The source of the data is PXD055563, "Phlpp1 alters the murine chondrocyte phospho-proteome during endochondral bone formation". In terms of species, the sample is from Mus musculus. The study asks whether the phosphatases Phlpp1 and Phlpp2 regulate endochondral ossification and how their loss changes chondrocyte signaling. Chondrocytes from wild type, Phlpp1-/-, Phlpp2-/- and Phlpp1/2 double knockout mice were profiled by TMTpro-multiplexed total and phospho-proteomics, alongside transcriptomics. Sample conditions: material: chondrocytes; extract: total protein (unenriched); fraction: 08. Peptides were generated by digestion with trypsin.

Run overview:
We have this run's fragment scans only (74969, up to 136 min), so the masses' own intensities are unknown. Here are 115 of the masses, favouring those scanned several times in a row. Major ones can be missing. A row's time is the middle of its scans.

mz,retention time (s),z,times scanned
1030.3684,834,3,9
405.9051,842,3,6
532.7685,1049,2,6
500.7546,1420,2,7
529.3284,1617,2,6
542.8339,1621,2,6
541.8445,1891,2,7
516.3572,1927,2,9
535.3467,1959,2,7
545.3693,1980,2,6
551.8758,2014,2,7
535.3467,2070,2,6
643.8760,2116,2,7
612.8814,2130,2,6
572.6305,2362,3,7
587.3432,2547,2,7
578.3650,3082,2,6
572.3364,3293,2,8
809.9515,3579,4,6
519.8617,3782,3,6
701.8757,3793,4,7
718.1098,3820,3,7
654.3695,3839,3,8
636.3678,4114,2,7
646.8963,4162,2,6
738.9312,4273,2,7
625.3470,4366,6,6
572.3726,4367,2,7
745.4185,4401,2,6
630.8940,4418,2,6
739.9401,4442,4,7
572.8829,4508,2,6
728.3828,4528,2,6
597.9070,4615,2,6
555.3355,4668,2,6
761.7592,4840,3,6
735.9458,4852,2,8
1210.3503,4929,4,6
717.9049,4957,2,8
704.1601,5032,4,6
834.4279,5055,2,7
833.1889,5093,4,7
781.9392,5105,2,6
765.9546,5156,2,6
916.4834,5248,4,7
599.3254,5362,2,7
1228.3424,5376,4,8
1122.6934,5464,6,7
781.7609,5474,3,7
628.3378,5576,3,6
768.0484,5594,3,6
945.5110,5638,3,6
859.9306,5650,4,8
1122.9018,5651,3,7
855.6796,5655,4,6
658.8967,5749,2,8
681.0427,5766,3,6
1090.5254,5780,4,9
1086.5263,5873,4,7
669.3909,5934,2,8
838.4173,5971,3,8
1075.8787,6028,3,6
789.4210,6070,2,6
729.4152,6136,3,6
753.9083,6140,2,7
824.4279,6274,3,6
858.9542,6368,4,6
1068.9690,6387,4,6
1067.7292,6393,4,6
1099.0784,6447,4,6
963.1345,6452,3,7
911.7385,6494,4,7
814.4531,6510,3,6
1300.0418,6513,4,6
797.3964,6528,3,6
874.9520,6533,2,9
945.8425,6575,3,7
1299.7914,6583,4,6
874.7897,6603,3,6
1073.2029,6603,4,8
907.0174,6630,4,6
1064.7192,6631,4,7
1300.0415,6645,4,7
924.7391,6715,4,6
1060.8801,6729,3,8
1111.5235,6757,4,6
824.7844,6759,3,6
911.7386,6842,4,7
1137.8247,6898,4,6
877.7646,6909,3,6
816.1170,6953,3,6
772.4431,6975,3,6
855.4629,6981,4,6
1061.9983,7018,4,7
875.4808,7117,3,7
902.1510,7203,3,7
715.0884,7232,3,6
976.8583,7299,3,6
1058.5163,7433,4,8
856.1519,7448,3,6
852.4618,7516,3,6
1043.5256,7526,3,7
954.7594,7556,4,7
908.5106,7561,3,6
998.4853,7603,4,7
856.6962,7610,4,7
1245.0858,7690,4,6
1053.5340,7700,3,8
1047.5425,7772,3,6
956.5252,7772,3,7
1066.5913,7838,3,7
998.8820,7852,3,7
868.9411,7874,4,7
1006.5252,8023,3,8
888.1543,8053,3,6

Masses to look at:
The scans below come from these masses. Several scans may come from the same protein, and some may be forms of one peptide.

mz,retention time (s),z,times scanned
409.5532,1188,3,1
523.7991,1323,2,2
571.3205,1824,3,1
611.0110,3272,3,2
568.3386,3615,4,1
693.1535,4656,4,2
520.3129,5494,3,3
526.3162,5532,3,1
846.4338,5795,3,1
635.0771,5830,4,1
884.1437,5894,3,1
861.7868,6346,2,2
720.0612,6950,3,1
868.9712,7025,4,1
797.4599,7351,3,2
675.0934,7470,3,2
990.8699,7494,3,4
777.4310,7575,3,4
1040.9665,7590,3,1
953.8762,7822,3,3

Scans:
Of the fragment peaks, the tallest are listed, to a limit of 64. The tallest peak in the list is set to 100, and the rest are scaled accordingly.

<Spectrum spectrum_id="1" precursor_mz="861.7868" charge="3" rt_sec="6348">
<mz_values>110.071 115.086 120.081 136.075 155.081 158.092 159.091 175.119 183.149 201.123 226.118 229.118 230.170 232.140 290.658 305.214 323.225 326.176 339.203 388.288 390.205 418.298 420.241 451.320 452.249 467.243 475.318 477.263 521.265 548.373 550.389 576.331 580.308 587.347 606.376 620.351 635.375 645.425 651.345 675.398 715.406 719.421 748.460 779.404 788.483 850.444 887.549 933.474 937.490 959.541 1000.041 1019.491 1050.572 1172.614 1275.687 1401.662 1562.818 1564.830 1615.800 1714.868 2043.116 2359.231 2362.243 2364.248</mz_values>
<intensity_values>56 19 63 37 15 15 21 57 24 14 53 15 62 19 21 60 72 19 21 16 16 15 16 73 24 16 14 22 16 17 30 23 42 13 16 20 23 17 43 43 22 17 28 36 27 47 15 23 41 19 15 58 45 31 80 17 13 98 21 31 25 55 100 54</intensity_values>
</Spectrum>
Fragment annotation: y1 (175.12) | y5 (620.35) | y6 (719.42) | y8 (937.49) | y11 (1275.69) | b1 (452.25) | b2 (580.31) | b3 (651.35) | b4 (779.40) | b5 (850.44) | y1-NH3 (158.09) | b3-CH4SO (587.35) | b4-CH4SO (715.41) | b6-H2O (933.47) | b14-H2O (1714.87) | internal-GAP (226.12) | internal-PQL (339.20) | imm. F (120.08) | tag ion (305.21)
Candidate: (tmtpro)-M(ox)QAQATVEGAPQLSMVGLFQR isolated at M+1
Confidence: 0.99

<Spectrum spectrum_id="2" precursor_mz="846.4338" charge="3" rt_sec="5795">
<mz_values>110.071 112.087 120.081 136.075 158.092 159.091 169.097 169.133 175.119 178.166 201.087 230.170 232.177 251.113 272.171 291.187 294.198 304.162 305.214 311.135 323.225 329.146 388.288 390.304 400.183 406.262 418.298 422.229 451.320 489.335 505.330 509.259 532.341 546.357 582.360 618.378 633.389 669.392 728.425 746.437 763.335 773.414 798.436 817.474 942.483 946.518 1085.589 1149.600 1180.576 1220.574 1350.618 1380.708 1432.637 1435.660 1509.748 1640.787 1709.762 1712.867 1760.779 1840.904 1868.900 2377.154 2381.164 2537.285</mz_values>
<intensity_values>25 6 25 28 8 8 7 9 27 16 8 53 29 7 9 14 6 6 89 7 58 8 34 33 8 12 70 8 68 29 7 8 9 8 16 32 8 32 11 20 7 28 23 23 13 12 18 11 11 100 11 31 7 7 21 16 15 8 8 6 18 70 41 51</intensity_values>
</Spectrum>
Fragment annotation: y1 (451.32) | y2 (582.36) | y3 (669.39) | y4 (798.44) | b1 (418.30) | b2 (489.34) | b3 (618.38) | b4 (746.44) | b5 (817.47) | b6 (946.52) | b9 (1380.71) | b10 (1509.75) | b11 (1640.79) | b13 (1868.90) | b4-H2O (728.43) | b7-NH3 (1085.59) | a1 (390.30) | a13 (1840.90) | prec (2537.29) | internal-AEQ-H2O (311.14) | internal-AEQ (329.15) | internal-AEQA (400.18) | imm. R-NH3 (112.09) | imm. Y (136.08) | tag ion (305.21)
Candidate: (tmtpro)-LAEQAERYDEMVESMK(tmtpro)
Confidence: 0.99

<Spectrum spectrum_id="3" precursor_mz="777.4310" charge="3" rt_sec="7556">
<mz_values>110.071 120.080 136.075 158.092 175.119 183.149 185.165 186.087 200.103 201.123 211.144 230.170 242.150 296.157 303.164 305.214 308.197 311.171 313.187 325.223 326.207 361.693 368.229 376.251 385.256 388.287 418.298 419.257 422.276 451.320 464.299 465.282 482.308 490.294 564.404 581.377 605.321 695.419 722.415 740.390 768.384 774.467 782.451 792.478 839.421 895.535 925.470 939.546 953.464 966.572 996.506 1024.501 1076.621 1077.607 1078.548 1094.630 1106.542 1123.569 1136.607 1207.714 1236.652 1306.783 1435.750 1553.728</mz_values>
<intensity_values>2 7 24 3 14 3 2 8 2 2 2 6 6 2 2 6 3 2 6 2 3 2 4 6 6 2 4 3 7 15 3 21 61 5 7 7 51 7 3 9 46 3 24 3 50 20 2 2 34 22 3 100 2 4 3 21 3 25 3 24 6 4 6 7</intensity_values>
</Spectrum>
Fragment annotation: y1 (175.12) | y3 (385.26) | y4 (482.31) | y5 (581.38) | y6 (695.42) | y7 (782.45) | y8 (895.54) | y9 (966.57) | y10 (1094.63) | y11 (1207.71) | y12 (1306.78) | b1 (376.25) | b2 (490.29) | b3 (605.32) | b4 (768.38) | b5 (839.42) | b6 (953.46) | b7 (1024.50) | b8 (1123.57) | b9 (1236.65) | b11 (1435.75) | y1-NH3 (158.09) | y3-NH3 (368.23) | y4-H2O (464.30) | y4-NH3 (465.28) | y10-H2O (1076.62) | y10-NH3 (1077.61) | b8-NH3 (1106.54) | a4 (740.39) | a6 (925.47) | a7 (996.51) | internal-PL-CO (183.15) | internal-AN (186.09) | internal-QA (200.10) | internal-LS (201.12) | internal-PL (211.14) | internal-LQ (242.15) | internal-PPL (308.20) | internal-NVP (311.17) | internal-LQA (313.19) | imm. Y (136.08) | tag ion (305.21)
Candidate: (tmtpro)-ANDYANAVLQALSNVPPLR
Confidence: 0.99

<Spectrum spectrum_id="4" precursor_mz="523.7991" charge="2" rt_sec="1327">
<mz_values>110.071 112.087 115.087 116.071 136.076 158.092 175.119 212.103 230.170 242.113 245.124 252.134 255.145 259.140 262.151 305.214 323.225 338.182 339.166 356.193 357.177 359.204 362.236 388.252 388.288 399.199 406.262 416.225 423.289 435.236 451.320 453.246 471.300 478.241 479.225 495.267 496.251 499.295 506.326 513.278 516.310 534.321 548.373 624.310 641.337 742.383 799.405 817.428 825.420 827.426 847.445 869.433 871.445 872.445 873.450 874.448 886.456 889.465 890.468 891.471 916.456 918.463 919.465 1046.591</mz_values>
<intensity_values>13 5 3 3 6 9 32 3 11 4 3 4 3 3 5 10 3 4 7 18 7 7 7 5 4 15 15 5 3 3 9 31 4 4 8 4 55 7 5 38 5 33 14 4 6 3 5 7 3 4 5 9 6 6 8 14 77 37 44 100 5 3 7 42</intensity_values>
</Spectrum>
Fragment annotation: y1 (175.12) | y2 (262.15) | y4 (416.23) | y5 (513.28) | y6 (641.34) | b1 (406.26) | b2 (534.32) | y1-NH3 (158.09) | y2-NH3 (245.12) | y4-NH3 (399.20) | y5-H2O (495.27) | y5-NH3 (496.25) | y6-NH3 (624.31) | b2-H2O (516.31) | a2 (506.33) | prec (1046.59) | internal-PGS (242.11) | internal-PPG (252.13) | internal-PPGS (339.17) | imm. R-NH3 (112.09) | tag ion (305.21)
Candidate: (tmtpro)-TQPPGSR
Confidence: 0.99

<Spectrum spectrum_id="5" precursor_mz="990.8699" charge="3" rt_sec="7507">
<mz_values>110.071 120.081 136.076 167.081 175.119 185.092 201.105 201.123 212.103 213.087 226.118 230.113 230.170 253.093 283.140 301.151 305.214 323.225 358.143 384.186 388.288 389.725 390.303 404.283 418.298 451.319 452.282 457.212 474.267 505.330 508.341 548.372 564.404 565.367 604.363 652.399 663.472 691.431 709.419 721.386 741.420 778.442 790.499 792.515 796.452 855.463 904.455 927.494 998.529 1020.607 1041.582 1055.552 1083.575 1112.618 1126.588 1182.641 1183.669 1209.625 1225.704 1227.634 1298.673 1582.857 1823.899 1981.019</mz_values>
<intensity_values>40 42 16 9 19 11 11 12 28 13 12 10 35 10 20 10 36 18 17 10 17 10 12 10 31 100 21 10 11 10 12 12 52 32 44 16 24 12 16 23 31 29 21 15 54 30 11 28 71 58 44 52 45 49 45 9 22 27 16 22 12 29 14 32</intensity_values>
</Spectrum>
Fragment annotation: y1 (451.32) | y2 (564.40) | y3 (663.47) | y4 (792.52) | y6 (1020.61) | y7 (1183.67) | b1 (452.28) | b2 (565.37) | b3 (652.40) | b4 (709.42) | b5 (796.45) | b6 (927.49) | b7 (998.53) | b8 (1055.55) | b9 (1126.59) | b10 (1227.63) | b11 (1298.67) | b5-H2O (778.44) | b10-H2O (1209.63) | internal-IS (201.12) | internal-QT-H2O (212.10) | internal-QT (230.11) | internal-TAQ-H2O (283.14) | internal-TAQ (301.15) | internal-PME (358.14) | internal-PMEV (457.21) | imm. F (120.08) | imm. Y (136.08) | tag ion (305.21)
Candidate: (tmtpro)-FISGSMAGATAQTFIYPMEVLK(tmtpro)
Confidence: 0.99

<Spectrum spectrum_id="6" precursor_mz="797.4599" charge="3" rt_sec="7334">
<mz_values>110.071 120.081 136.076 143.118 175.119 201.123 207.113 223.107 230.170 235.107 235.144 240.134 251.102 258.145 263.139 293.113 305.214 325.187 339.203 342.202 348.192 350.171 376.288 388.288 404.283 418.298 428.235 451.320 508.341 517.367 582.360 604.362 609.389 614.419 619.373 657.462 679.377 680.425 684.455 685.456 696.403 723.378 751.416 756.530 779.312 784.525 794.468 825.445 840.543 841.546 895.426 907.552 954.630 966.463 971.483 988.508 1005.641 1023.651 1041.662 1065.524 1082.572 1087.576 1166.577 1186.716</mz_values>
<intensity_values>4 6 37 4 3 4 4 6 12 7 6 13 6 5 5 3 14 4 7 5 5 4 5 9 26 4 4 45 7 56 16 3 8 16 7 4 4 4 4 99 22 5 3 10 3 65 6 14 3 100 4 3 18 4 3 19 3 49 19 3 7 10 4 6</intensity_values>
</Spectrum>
Fragment annotation: y1 (451.32) | y2 (582.36) | y3 (696.40) | y4 (825.45) | y5 (988.51) | y6 (1087.58) | b1 (404.28) | b2 (517.37) | b3 (614.42) | b4 (685.46) | b5 (784.53) | b6 (841.55) | b7 (954.63) | b8 (1041.66) | y3-NH3 (679.38) | y5-NH3 (971.48) | b8-H2O (1023.65) | b9-H2O (1186.72) | a1 (376.29) | a4 (657.46) | a5 (756.53) | internal-IS (201.12) | internal-SY-CO (223.11) | internal-YV-CO (235.14) | internal-GIS-H2O (240.13) | internal-SY (251.10) | internal-GIS (258.15) | internal-YV (263.14) | internal-YE (293.11) | internal-PAVG (325.19) | internal-SYV (350.17) | imm. Y (136.08) | tag ion (305.21)
Candidate: (tmtpro)-VLPAVGISYVVYENMK(tmtpro)
Confidence: 0.99

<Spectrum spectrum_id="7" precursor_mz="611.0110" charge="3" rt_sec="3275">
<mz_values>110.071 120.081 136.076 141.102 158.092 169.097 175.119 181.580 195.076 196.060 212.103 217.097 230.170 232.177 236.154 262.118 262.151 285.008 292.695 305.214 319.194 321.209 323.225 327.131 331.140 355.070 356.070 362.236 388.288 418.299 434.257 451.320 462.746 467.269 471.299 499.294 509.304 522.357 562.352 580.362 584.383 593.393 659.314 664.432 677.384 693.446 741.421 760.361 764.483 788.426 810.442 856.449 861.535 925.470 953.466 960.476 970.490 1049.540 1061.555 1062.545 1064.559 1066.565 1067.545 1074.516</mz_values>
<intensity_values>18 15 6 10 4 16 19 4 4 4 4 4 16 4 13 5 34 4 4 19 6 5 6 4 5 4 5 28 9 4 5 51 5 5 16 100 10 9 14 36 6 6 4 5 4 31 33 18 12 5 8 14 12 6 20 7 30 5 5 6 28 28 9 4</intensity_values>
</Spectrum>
Fragment annotation: y1 (451.32) | y2 (580.36) | y3 (693.45) | y4 (764.48) | y5 (861.54) | b1 (362.24) | b2 (499.29) | b4 (741.42) | b5 (856.45) | b6 (970.49) | b7 (1067.55) | y2-H2O (562.35) | b6-NH3 (953.47) | b7-H2O (1049.54) | a2 (471.30) | a3 (584.38) | internal-PA-CO (141.10) | internal-PA (169.10) | internal-NP (212.10) | internal-N(deam)NP (327.13) | imm. H (110.07) | tag ion (305.21)
Candidate: (tmtpro)-GHLEN(deam)NPALEK(tmtpro)
Confidence: 0.95

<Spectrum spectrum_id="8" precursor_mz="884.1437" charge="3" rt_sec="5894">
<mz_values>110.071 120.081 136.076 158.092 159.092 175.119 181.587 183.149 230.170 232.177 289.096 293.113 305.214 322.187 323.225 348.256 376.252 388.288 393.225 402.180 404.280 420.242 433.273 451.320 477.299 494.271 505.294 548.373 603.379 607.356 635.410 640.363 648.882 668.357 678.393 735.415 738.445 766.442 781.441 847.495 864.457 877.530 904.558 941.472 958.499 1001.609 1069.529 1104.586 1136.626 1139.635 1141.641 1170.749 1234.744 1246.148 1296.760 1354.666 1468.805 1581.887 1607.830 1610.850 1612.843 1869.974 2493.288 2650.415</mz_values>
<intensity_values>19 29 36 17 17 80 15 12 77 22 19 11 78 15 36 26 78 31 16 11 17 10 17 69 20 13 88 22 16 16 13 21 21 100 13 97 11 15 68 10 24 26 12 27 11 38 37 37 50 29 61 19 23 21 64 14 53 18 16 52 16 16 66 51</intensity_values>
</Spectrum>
Fragment annotation: y1 (175.12) | y2 (322.19) | y3 (393.23) | y4 (494.27) | y5 (607.36) | y6 (678.39) | y7 (735.42) | y8 (864.46) | y9 (1296.76) | y9 2+ (648.88) | y11 (1468.81) | y12 (1581.89) | y14 (1869.97) | b1 (376.25) | b2 (505.29) | b3 (668.36) | b4 (781.44) | b5 (941.47) | b6 (1069.53) | b9 (1354.67) | b11 2+ (958.50) | y1-NH3 (158.09) | a1 (348.26) | a2 (477.30) | a3 (640.36) | prec (2650.42) | internal-C(cam)Q (289.10) | internal-EY (293.11) | internal-LC(cam)Q (402.18) | imm. F (120.08) | imm. Y (136.08) | tag ion (305.21)
Candidate: (tmtpro)-AEYLC(cam)QIGDK(tmtpro)EGALTAFR
Confidence: 0.99

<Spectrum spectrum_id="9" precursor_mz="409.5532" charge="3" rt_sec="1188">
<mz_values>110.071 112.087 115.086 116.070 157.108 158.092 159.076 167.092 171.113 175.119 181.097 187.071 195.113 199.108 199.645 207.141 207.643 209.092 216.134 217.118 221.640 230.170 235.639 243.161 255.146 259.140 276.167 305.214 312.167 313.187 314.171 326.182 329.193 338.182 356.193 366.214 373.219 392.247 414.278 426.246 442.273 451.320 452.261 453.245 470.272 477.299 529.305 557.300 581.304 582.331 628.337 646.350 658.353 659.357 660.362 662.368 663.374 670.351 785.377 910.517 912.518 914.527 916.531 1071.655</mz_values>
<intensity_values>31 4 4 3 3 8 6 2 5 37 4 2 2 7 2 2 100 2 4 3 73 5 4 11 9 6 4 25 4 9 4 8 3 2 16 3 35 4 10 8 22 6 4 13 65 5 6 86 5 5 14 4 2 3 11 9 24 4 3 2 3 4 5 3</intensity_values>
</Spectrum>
Fragment annotation: y1 (175.12) | y2 (276.17) | y3 (373.22) | y4 (470.27) | y4 2+ (235.64) | y6 (670.35) | y7 (785.38) | b1 (442.27) | b1 2+ (221.64) | b2 (557.30) | b3 (628.34) | y1-H2O (157.11) | y1-NH3 (158.09) | y2-NH3 (259.14) | y3-NH3 (356.19) | y4-H2O (452.26) | y4-NH3 (453.25) | y5-H2O (581.30) | a1 (414.28) | a2 (529.31) | internal-DA-CO (159.08) | internal-PT-CO (171.11) | internal-PT-H2O (181.10) | internal-DA (187.07) | internal-PP (195.11) | internal-PT (199.11) | imm. H (110.07) | imm. R-NH3 (112.09) | tag ion (305.21)
Candidate: (tmtpro)-HDAEPPTR
Confidence: 0.99

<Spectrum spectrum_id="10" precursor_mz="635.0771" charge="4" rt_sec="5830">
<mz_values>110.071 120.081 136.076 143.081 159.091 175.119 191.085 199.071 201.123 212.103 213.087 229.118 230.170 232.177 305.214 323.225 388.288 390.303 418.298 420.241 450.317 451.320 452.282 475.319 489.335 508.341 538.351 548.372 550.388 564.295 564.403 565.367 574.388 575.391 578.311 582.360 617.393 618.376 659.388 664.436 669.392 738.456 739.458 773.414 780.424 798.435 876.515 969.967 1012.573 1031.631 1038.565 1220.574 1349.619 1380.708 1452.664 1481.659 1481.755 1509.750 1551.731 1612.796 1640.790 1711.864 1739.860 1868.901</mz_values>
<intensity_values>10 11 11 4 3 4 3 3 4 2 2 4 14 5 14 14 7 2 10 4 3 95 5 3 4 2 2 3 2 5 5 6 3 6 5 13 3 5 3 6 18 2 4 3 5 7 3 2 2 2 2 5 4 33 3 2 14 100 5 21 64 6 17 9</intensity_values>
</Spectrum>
Same neutral mass as scan 2, in a different charge state. Shared peaks include that scan's b9, b10, b11, b13, y1, y2, y3 and y4.
Fragment annotation: y1 (451.32) | y2 (582.36) | y3 (669.39) | y4 (798.44) | b1 (418.30) | b2 (489.34) | b3 (618.38) | b9 (1380.71) | b10 (1509.75) | b11 (1640.79) | b12 (1739.86) | b13 (1868.90) | y4-H2O (780.42) | a1 (390.30) | a10 (1481.76) | a11 (1612.80) | a12 (1711.86) | internal-VE-CO (201.12) | internal-VE (229.12) | imm. Y (136.08) | tag ion (305.21)
Candidate: (tmtpro)-LAEQAERYDEMVESMK(tmtpro)
Confidence: 0.99

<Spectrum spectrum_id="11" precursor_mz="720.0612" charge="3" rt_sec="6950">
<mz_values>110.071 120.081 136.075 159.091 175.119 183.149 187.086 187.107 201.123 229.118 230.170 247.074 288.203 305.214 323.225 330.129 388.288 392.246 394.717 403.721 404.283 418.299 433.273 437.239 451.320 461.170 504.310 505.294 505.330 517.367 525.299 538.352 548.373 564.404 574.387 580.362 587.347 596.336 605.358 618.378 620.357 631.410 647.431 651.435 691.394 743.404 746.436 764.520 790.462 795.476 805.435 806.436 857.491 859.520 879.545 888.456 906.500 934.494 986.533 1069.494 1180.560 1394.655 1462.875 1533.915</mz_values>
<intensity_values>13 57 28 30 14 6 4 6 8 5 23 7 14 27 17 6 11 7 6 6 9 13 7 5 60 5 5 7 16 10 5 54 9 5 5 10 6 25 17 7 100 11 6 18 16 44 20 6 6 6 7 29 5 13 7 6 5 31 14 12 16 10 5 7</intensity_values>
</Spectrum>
Fragment annotation: y1 (451.32) | y2 (538.35) | y3 (651.44) | y4 (764.52) | y5 (879.55) | b1 (392.25) | b2 (505.33) | b3 (620.36) | b4 (806.44) | b5 (934.49) | b7 (1180.56) | b9 (1394.66) | a5 (906.50) | internal-DVD (330.13) | internal-MDVD (461.17) | imm. W (159.09) | tag ion (305.21)
Candidate: (tmtpro)-SLDWQMDVDLLSK(tmtpro)
Confidence: 0.99

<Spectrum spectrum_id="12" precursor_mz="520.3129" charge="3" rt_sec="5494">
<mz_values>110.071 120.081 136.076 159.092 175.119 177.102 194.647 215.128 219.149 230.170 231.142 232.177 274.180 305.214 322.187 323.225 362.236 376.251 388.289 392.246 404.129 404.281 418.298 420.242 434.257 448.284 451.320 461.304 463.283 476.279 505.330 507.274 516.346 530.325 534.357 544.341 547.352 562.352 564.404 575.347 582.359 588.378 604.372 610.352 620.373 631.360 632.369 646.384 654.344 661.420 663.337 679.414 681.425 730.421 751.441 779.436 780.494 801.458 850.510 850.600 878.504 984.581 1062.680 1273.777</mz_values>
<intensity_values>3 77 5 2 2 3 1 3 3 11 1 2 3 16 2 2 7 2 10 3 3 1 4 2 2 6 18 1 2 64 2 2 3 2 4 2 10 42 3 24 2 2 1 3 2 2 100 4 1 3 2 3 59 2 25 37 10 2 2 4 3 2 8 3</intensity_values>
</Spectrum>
Fragment annotation: y1 (451.32) | y2 (534.36) | y3 (681.43) | y4 (780.49) | y6 (984.58) | b1 (362.24) | b2 (476.28) | b3 (575.35) | b4 (632.37) | b5 (779.44) | b6 (878.50) | y2-H2O (516.35) | a2 (448.28) | a3 (547.35) | a4 (604.37) | a5 (751.44) | a6 (850.51) | imm. F (120.08) | tag ion (305.21)
Candidate: (tmtpro)-GNVGFVFT(-h2o)K(tmtpro)
Confidence: 0.90

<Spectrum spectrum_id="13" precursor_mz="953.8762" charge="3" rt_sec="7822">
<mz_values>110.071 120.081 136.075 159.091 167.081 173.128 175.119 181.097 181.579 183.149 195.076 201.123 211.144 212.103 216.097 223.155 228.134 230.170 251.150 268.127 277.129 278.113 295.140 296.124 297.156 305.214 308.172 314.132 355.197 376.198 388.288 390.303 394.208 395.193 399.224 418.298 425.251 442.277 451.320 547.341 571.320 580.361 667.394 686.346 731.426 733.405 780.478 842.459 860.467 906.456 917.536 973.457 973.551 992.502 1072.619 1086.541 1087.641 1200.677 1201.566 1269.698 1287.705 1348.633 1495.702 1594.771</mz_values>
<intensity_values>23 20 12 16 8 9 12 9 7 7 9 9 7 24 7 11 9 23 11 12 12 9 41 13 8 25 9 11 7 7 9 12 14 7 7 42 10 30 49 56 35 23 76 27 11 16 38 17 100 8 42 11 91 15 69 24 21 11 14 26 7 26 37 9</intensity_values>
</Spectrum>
Fragment annotation: y1 (451.32) | y2 (580.36) | y3 (667.39) | y4 (780.48) | y5 (917.54) | y7 (1087.64) | b1 (418.30) | b2 (547.34) | b4 (731.43) | b5 (860.47) | b6 (973.55) | b7 (1072.62) | b8 (1200.68) | b9 (1287.71) | b5-H2O (842.46) | b9-H2O (1269.70) | a1 (390.30) | internal-SL-CO (173.13) | internal-SL (201.12) | internal-QS (216.10) | internal-LH-CO (223.16) | internal-VQ (228.13) | internal-LH (251.15) | internal-EPS-H2O (296.12) | internal-GLH (308.17) | internal-EPS (314.13) | imm. H (110.07) | tag ion (305.21)
Candidate: (tmtpro)-IEPSEIVQSLQMLGLHISEK(tmtpro)
Confidence: 0.99

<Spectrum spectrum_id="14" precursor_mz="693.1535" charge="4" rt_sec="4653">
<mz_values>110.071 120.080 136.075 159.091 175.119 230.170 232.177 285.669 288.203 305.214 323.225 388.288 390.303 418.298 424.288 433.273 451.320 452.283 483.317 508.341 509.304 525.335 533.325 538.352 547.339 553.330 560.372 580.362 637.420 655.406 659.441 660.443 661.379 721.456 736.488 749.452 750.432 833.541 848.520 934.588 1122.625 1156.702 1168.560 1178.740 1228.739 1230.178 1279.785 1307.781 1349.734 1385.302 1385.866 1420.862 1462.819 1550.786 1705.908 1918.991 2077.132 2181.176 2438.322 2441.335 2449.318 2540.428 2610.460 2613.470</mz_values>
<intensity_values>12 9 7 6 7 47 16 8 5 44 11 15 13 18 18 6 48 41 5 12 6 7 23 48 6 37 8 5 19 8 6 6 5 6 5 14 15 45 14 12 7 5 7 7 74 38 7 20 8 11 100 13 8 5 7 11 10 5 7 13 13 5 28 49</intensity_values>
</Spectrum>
Fragment annotation: y1 (451.32) | y2 (538.35) | y4 (750.43) | y9 (1349.73) | y10 (1462.82) | y12 (1705.91) | b1 (418.30) | b2 (533.33) | b3 2+ (483.32) | b5 (1178.74) | b6 (1307.78) | b7 (1420.86) | a1 (390.30) | a6 (1279.79) | prec 2+ (1385.30) | tag ion (305.21)
Candidate: (tmtpro)-IDK(tmtpro)VNEIVETNRPDSK(tmtpro)
Confidence: 0.99
Likely co-fragmented peptide: (tmtpro)-FTPVVSK(tmtpro), charge 2, m/z 693.44; its peaks: b2 (553.33) | y3 (637.42) | y4 (736.49) | b4 (749.45) | y5 (833.54) | b5 (848.52) | y6 (934.59)

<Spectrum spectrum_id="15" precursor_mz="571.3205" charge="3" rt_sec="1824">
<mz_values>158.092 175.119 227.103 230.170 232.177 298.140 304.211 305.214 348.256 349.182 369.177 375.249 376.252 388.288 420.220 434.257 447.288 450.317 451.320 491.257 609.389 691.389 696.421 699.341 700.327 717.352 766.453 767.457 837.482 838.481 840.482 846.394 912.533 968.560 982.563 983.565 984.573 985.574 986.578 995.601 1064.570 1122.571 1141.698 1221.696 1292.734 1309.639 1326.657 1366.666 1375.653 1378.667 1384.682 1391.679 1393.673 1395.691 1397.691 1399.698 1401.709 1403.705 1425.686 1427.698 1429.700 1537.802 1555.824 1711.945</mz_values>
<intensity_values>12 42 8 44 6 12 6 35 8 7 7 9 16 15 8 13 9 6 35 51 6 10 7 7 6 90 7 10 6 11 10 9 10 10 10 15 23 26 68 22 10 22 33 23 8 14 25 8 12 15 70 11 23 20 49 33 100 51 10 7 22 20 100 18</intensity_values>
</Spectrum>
Fragment annotation: y1 (175.12) | y3 (349.18) | y4 (420.22) | y5 (491.26) | y7 (717.35) | y8 (846.39) | b1 (434.26) | b3 (995.60) | b5 (1221.70) | b6 (1292.73) | y1-NH3 (158.09) | y7-H2O (699.34) | y7-NH3 (700.33) | prec (1711.95) | internal-PEA (298.14) | internal-PEAA (369.18) | tag ion (305.21)
Candidate: (tmtpro)-EK(tmtpro)EPEAASSR
Confidence: 0.99

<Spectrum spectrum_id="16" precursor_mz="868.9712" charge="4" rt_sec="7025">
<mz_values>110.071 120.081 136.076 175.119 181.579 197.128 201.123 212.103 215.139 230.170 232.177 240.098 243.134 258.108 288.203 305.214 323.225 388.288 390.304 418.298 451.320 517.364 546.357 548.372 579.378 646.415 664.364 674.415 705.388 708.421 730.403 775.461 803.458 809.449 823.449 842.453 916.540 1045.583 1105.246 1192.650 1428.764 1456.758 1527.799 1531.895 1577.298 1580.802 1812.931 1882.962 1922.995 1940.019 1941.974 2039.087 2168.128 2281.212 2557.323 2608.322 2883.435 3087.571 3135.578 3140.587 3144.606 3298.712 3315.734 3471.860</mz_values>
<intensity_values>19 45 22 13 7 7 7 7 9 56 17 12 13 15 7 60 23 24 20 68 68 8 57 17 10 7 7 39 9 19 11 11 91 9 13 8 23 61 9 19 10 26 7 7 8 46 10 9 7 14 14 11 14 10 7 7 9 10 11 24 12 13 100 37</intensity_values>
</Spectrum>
Fragment annotation: y1 (451.32) | y2 (579.38) | y3 (708.42) | y4 (823.45) | y7 (1531.90) | y10 (1940.02) | y11 (2039.09) | y12 (2168.13) | y13 (2281.21) | y15 (2557.32) | b1 (418.30) | b2 (546.36) | b3 (674.42) | b4 (803.46) | b5 (916.54) | b6 (1045.58) | b7 (1192.65) | b12 (1812.93) | b13 (1941.97) | y10-NH3 (1923.00) | a1 (390.30) | a3 (646.42) | a4 (775.46) | internal-EL-CO (215.14) | internal-QE-H2O (240.10) | internal-EL (243.13) | internal-QE (258.11) | imm. F (120.08) | imm. Y (136.08) | tag ion (305.21)
Candidate: (tmtpro)-LQQELEFLEVQEEYIK(tmtpro)DEQK(tmtpro) plus a sodium ion in place of a proton (+21.982 Da), site not determined
Confidence: 0.90

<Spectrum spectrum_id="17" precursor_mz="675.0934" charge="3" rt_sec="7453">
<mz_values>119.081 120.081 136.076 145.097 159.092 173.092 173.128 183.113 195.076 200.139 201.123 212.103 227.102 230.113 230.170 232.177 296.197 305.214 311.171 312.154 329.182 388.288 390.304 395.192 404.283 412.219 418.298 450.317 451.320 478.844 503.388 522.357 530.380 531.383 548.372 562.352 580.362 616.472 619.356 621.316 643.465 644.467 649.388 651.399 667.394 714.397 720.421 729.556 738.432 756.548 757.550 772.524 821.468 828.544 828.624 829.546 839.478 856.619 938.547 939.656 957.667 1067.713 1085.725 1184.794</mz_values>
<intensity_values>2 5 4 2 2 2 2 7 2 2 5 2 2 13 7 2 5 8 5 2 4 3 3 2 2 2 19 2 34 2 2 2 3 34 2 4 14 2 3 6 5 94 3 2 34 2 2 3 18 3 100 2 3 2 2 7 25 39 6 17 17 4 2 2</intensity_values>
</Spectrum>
Fragment annotation: y1 (451.32) | y2 (580.36) | y3 (667.39) | y4 (738.43) | y5 (839.48) | y6 (938.55) | b1 (418.30) | b2 (531.38) | b3 (644.47) | b4 (757.55) | b5 (856.62) | b6 (957.67) | b7 (1085.73) | b8 (1184.79) | y2-H2O (562.35) | y3-H2O (649.39) | y4-H2O (720.42) | y5-H2O (821.47) | b6-H2O (939.66) | b7-H2O (1067.71) | a1 (390.30) | a2 (503.39) | a3 (616.47) | a4 (729.56) | a5 (828.62) | internal-TA-CO (145.10) | internal-TA (173.09) | internal-VT-CO (173.13) | internal-VT-H2O (183.11) | internal-VT (201.12) | internal-TQ-H2O (212.10) | internal-TQ (230.11) | internal-VTQ-H2O (311.17) | internal-VTQ (329.18) | tag ion (305.21)
Candidate: (tmtpro)-LILLVTQVTASEK(tmtpro)
Confidence: 0.99

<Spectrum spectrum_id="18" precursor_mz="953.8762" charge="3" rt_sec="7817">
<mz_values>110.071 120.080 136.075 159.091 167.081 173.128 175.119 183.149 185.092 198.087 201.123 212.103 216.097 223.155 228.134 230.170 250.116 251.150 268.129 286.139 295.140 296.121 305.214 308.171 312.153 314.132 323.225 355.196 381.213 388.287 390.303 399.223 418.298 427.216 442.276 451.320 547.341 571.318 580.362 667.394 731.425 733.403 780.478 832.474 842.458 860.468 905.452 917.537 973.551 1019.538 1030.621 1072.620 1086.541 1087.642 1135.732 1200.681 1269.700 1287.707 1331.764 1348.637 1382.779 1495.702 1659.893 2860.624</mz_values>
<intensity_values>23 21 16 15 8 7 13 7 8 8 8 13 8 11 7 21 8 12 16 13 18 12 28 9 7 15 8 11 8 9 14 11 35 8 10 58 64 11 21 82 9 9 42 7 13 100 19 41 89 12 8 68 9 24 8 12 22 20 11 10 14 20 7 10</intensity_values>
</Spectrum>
The same precursor as scan 13 and at about the same time. Recurring here: that scan's b8, b9, y1, y2, y3, y4, y5 and y7.
Fragment annotation: y1 (451.32) | y2 (580.36) | y3 (667.39) | y4 (780.48) | y5 (917.54) | y6 (1030.62) | y7 (1087.64) | y9 (1331.76) | b1 (418.30) | b2 (547.34) | b4 (731.43) | b5 (860.47) | b6 (973.55) | b7 (1072.62) | b8 (1200.68) | b9 (1287.71) | b12 (1659.89) | b5-H2O (842.46) | b9-H2O (1269.70) | b10-H2O (1382.78) | a1 (390.30) | a5 (832.47) | internal-PS-H2O (167.08) | internal-SL-CO (173.13) | internal-PS (185.09) | internal-QS-H2O (198.09) | internal-SL (201.12) | internal-QS (216.10) | internal-LH-CO (223.16) | internal-VQ (228.13) | internal-LH (251.15) | internal-EPS-H2O (296.12) | internal-GLH (308.17) | internal-EPS (314.13) | internal-PSEI (427.22) | imm. H (110.07) | tag ion (305.21)
Candidate: (tmtpro)-IEPSEIVQSLQMLGLHISEK(tmtpro)
Confidence: 0.99

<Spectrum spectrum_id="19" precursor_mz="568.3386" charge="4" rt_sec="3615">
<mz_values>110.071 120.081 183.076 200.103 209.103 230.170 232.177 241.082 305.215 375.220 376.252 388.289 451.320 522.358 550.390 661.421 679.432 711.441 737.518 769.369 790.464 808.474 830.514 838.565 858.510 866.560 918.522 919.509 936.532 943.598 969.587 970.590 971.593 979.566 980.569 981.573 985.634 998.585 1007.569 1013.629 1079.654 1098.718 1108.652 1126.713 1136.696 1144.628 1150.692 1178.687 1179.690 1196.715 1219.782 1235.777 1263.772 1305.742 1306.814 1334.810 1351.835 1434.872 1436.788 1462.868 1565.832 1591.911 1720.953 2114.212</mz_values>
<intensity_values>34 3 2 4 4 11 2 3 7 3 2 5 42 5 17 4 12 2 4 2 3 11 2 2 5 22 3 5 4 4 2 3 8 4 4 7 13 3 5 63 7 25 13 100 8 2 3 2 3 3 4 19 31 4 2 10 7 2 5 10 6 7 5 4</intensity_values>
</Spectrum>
Fragment annotation: y1 (451.32) | y2 (550.39) | y3 (679.43) | y4 (808.47) | y5 (936.53) | y6 (1007.57) | y7 (1144.63) | b1 (737.52) | b2 (866.56) | b3 (1013.63) | b4 (1126.71) | b5 (1263.77) | b6 (1334.81) | b7 (1462.87) | b8 (1591.91) | b9 (1720.95) | y3-H2O (661.42) | y4-H2O (790.46) | y5-H2O (918.52) | y5-NH3 (919.51) | a2 (838.57) | a3 (985.63) | a4 (1098.72) | a5 (1235.78) | a6 (1306.81) | a7 (1434.87) | internal-AQ (200.10) | internal-HA (209.10) | imm. H (110.07) | imm. F (120.08) | tag ion (305.22)
Candidate: (tmtpro)-K(tmtpro)EFLHAQEEVK(tmtpro)
Confidence: 0.99

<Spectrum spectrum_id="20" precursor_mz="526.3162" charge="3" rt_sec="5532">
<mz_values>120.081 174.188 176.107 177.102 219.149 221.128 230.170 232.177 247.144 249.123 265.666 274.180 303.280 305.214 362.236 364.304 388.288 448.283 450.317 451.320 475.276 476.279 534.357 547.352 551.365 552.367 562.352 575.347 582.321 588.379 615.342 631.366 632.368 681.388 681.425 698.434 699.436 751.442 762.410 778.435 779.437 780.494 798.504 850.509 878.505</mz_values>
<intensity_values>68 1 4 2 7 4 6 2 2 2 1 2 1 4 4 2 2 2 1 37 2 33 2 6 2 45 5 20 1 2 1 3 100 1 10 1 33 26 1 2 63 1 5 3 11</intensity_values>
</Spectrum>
Against scan 12, the neutral mass is about 18.01 Da heavier. Shared peaks include scan 12's b1, b2, b3, b4, b5, b6 and y1. Moved by the same mass: that scan's y2 to 552.37, y3 to 699.44, y4 to 798.50.
Fragment annotation: y1 (451.32) | y2 (552.37) | y3 (699.44) | y4 (798.50) | b1 (362.24) | b2 (476.28) | b3 (575.35) | b4 (632.37) | b5 (779.44) | b6 (878.51) | y2-H2O (534.36) | y3-H2O (681.43) | y4-H2O (780.49) | b4-NH3 (615.34) | b5-NH3 (762.41) | a2 (448.28) | a3 (547.35) | a5 (751.44) | a6 (850.51) | internal-FV-CO (219.15) | internal-FT-CO (221.13) | internal-FV (247.14) | internal-FT (249.12) | imm. F (120.08) | tag ion (305.21)
Candidate: (tmtpro)-GNVGFVFTK(tmtpro)
Confidence: 0.99

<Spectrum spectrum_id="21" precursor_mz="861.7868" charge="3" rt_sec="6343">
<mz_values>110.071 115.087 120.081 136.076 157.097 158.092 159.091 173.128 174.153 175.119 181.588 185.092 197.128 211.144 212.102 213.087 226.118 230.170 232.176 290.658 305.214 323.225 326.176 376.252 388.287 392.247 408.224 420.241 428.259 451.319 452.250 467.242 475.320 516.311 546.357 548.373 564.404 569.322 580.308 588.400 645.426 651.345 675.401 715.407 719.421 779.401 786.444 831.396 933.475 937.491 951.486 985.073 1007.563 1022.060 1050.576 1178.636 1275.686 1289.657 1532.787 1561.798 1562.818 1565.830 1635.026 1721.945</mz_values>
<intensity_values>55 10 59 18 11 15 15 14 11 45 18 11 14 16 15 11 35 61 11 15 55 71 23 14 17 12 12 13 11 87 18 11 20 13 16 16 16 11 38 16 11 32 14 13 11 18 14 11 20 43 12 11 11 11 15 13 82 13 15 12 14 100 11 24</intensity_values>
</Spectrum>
Fragment annotation: y1 (175.12) | y6 (719.42) | y8 (937.49) | y10 (1178.64) | y11 (1275.69) | b1 (452.25) | b2 (580.31) | b3 (651.35) | b4 (779.40) | b6 (951.49) | y1-NH3 (158.09) | b2-CH4SO (516.31) | b4-CH4SO (715.41) | b5-CH4SO (786.44) | b6-H2O (933.48) | b10-H2O (1289.66) | internal-GAP (226.12) | imm. F (120.08) | tag ion (305.21)
Candidate: (tmtpro)-M(ox)QAQATVEGAPQLSMVGLFQR isolated at M+1
Confidence: 0.99

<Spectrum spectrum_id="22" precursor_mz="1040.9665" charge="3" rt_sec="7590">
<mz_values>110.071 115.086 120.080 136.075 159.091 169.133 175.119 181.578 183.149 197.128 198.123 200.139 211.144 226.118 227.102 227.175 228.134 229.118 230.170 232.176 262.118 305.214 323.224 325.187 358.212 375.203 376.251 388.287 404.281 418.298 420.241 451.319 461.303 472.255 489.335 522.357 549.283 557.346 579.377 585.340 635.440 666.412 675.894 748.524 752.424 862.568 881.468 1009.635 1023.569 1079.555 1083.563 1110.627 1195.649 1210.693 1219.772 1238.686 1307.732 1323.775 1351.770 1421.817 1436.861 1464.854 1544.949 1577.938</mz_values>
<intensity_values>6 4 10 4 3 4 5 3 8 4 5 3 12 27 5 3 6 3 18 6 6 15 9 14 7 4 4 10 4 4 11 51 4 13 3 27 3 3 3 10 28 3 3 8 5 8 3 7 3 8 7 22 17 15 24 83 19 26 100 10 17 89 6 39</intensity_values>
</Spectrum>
Fragment annotation: y1 (451.32) | y2 (522.36) | y3 (635.44) | y4 (748.52) | y5 (862.57) | y6 (1009.64) | y8 (1219.77) | b1 (420.24) | b2 (549.28) | b4 (1110.63) | b5 (1238.69) | b6 (1351.77) | b7 (1464.85) | b8 (1577.94) | a5 (1210.69) | a6 (1323.78) | a7 (1436.86) | internal-VP-CO (169.13) | internal-IP-CO (183.15) | internal-VP (197.13) | internal-PQ-CO (198.12) | internal-QV-CO (200.14) | internal-IP (211.14) | internal-PQ (226.12) | internal-LI (227.18) | internal-QV (228.13) | internal-FN (262.12) | internal-PQV (325.19) | internal-PLF (358.21) | internal-LFN (375.20) | internal-PLFN (472.26) | internal-PLFNI (585.34) | imm. F (120.08) | tag ion (305.21)
Candidate: (tmtpro)-DEK(tmtpro)EQLIIPQVPLFNILAK(tmtpro)
Confidence: 0.99

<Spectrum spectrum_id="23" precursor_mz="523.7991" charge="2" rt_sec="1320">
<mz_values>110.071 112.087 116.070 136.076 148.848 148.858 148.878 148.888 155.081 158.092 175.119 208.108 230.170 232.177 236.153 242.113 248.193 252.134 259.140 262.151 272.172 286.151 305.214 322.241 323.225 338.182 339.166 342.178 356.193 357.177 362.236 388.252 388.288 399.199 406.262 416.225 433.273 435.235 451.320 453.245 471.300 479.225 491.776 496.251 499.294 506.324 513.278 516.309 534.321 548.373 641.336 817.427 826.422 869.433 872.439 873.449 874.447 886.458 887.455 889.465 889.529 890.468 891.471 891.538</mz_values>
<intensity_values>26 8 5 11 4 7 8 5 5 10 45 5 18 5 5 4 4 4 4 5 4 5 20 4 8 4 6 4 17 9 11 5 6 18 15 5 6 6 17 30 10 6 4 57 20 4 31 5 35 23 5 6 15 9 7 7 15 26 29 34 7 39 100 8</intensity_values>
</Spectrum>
Same precursor as scan 4 and at about the same time. Shared peaks include that scan's b1, b2, y1, y2, y4, y5 and y6.
Fragment annotation: y1 (175.12) | y2 (262.15) | y4 (416.23) | y5 (513.28) | y6 (641.34) | b1 (406.26) | b2 (534.32) | y1-NH3 (158.09) | y4-NH3 (399.20) | y5-NH3 (496.25) | b2-H2O (516.31) | a2 (506.32) | internal-PGS (242.11) | internal-PPG (252.13) | internal-PPGS (339.17) | imm. R-NH3 (112.09) | tag ion (305.21)
Candidate: (tmtpro)-TQPPGSR
Confidence: 0.98

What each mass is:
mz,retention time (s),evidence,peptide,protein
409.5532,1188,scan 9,(tmtpro)-HDAEPPTR,Slc25a24
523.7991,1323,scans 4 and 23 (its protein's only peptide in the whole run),(tmtpro)-TQPPGSR,Iqcj-Schip1 (or a close relative) (rests on one peptide)
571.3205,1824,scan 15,(tmtpro)-EK(tmtpro)EPEAASSR,Usp39
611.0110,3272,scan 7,(tmtpro)-GHLEN(deam)NPALEK(tmtpro),Rplp0
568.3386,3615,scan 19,(tmtpro)-K(tmtpro)EFLHAQEEVK(tmtpro),Psmc4
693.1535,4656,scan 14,(tmtpro)-IDK(tmtpro)VNEIVETNRPDSK(tmtpro),Psmd6
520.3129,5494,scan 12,(tmtpro)-GNVGFVFT(-h2o)K(tmtpro),Rplp0
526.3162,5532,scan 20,(tmtpro)-GNVGFVFTK(tmtpro),Rplp0
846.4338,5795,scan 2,(tmtpro)-LAEQAERYDEMVESMK(tmtpro),Ywhae
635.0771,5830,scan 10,(tmtpro)-LAEQAERYDEMVESMK(tmtpro),Ywhae
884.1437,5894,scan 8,(tmtpro)-AEYLC(cam)QIGDK(tmtpro)EGALTAFR,Psmd6
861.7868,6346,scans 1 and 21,(tmtpro)-M(ox)QAQATVEGAPQLSMVGLFQR isolated at M+1,Slc25a24
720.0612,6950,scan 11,(tmtpro)-SLDWQMDVDLLSK(tmtpro),Psmd6
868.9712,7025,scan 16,"(tmtpro)-LQQELEFLEVQEEYIK(tmtpro)DEQK(tmtpro) plus a sodium ion in place of a proton (+21.982 Da), site not determined",Psmc4
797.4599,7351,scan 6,(tmtpro)-VLPAVGISYVVYENMK(tmtpro),Slc25a24
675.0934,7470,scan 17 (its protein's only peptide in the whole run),(tmtpro)-LILLVTQVTASEK(tmtpro),Wdr43 (rests on one peptide)
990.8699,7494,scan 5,(tmtpro)-FISGSMAGATAQTFIYPMEVLK(tmtpro),Slc25a24
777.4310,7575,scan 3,(tmtpro)-ANDYANAVLQALSNVPPLR,Usp39
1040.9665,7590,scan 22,(tmtpro)-DEK(tmtpro)EQLIIPQVPLFNILAK(tmtpro),Usp39
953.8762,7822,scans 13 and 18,(tmtpro)-IEPSEIVQSLQMLGLHISEK(tmtpro),Slc25a24

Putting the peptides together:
- Scans 1, 5, 6, 9, 13, 18 and 21: 5 peptides of Mitochondrial adenyl nucleotide antiporter SLC25A24 (Slc25a24, Q8BMD8). These scans cover residues 16-23, 106-125, 290-311, 411-431 and 452-467 of its 475 residues.
- Scans 3, 15 and 22: 3 peptides of Ubiquitin carboxyl-terminal hydrolase 39 (Usp39, Q3TIX9). These scans cover residues 35-44, 231-249 and 402-420 of its 564 residues.
- Scans 7, 12 and 20: 2 peptides of Large ribosomal subunit protein uL10 (Rplp0, P14869). These scans cover residues 67-77 and 84-92 of its 317 residues.
- Scans 8, 11 and 14: 3 peptides of 26S proteasome non-ATPase regulatory subunit 6 (Psmd6, Q99JI4). These scans cover residues 60-72, 108-125 and 347-362 of its 389 residues.
- Scans 16 and 19: 2 peptides of 26S proteasome regulatory subunit 6B (Psmc4, P54775). These scans cover residues 47-66 and 70-80 of its 418 residues.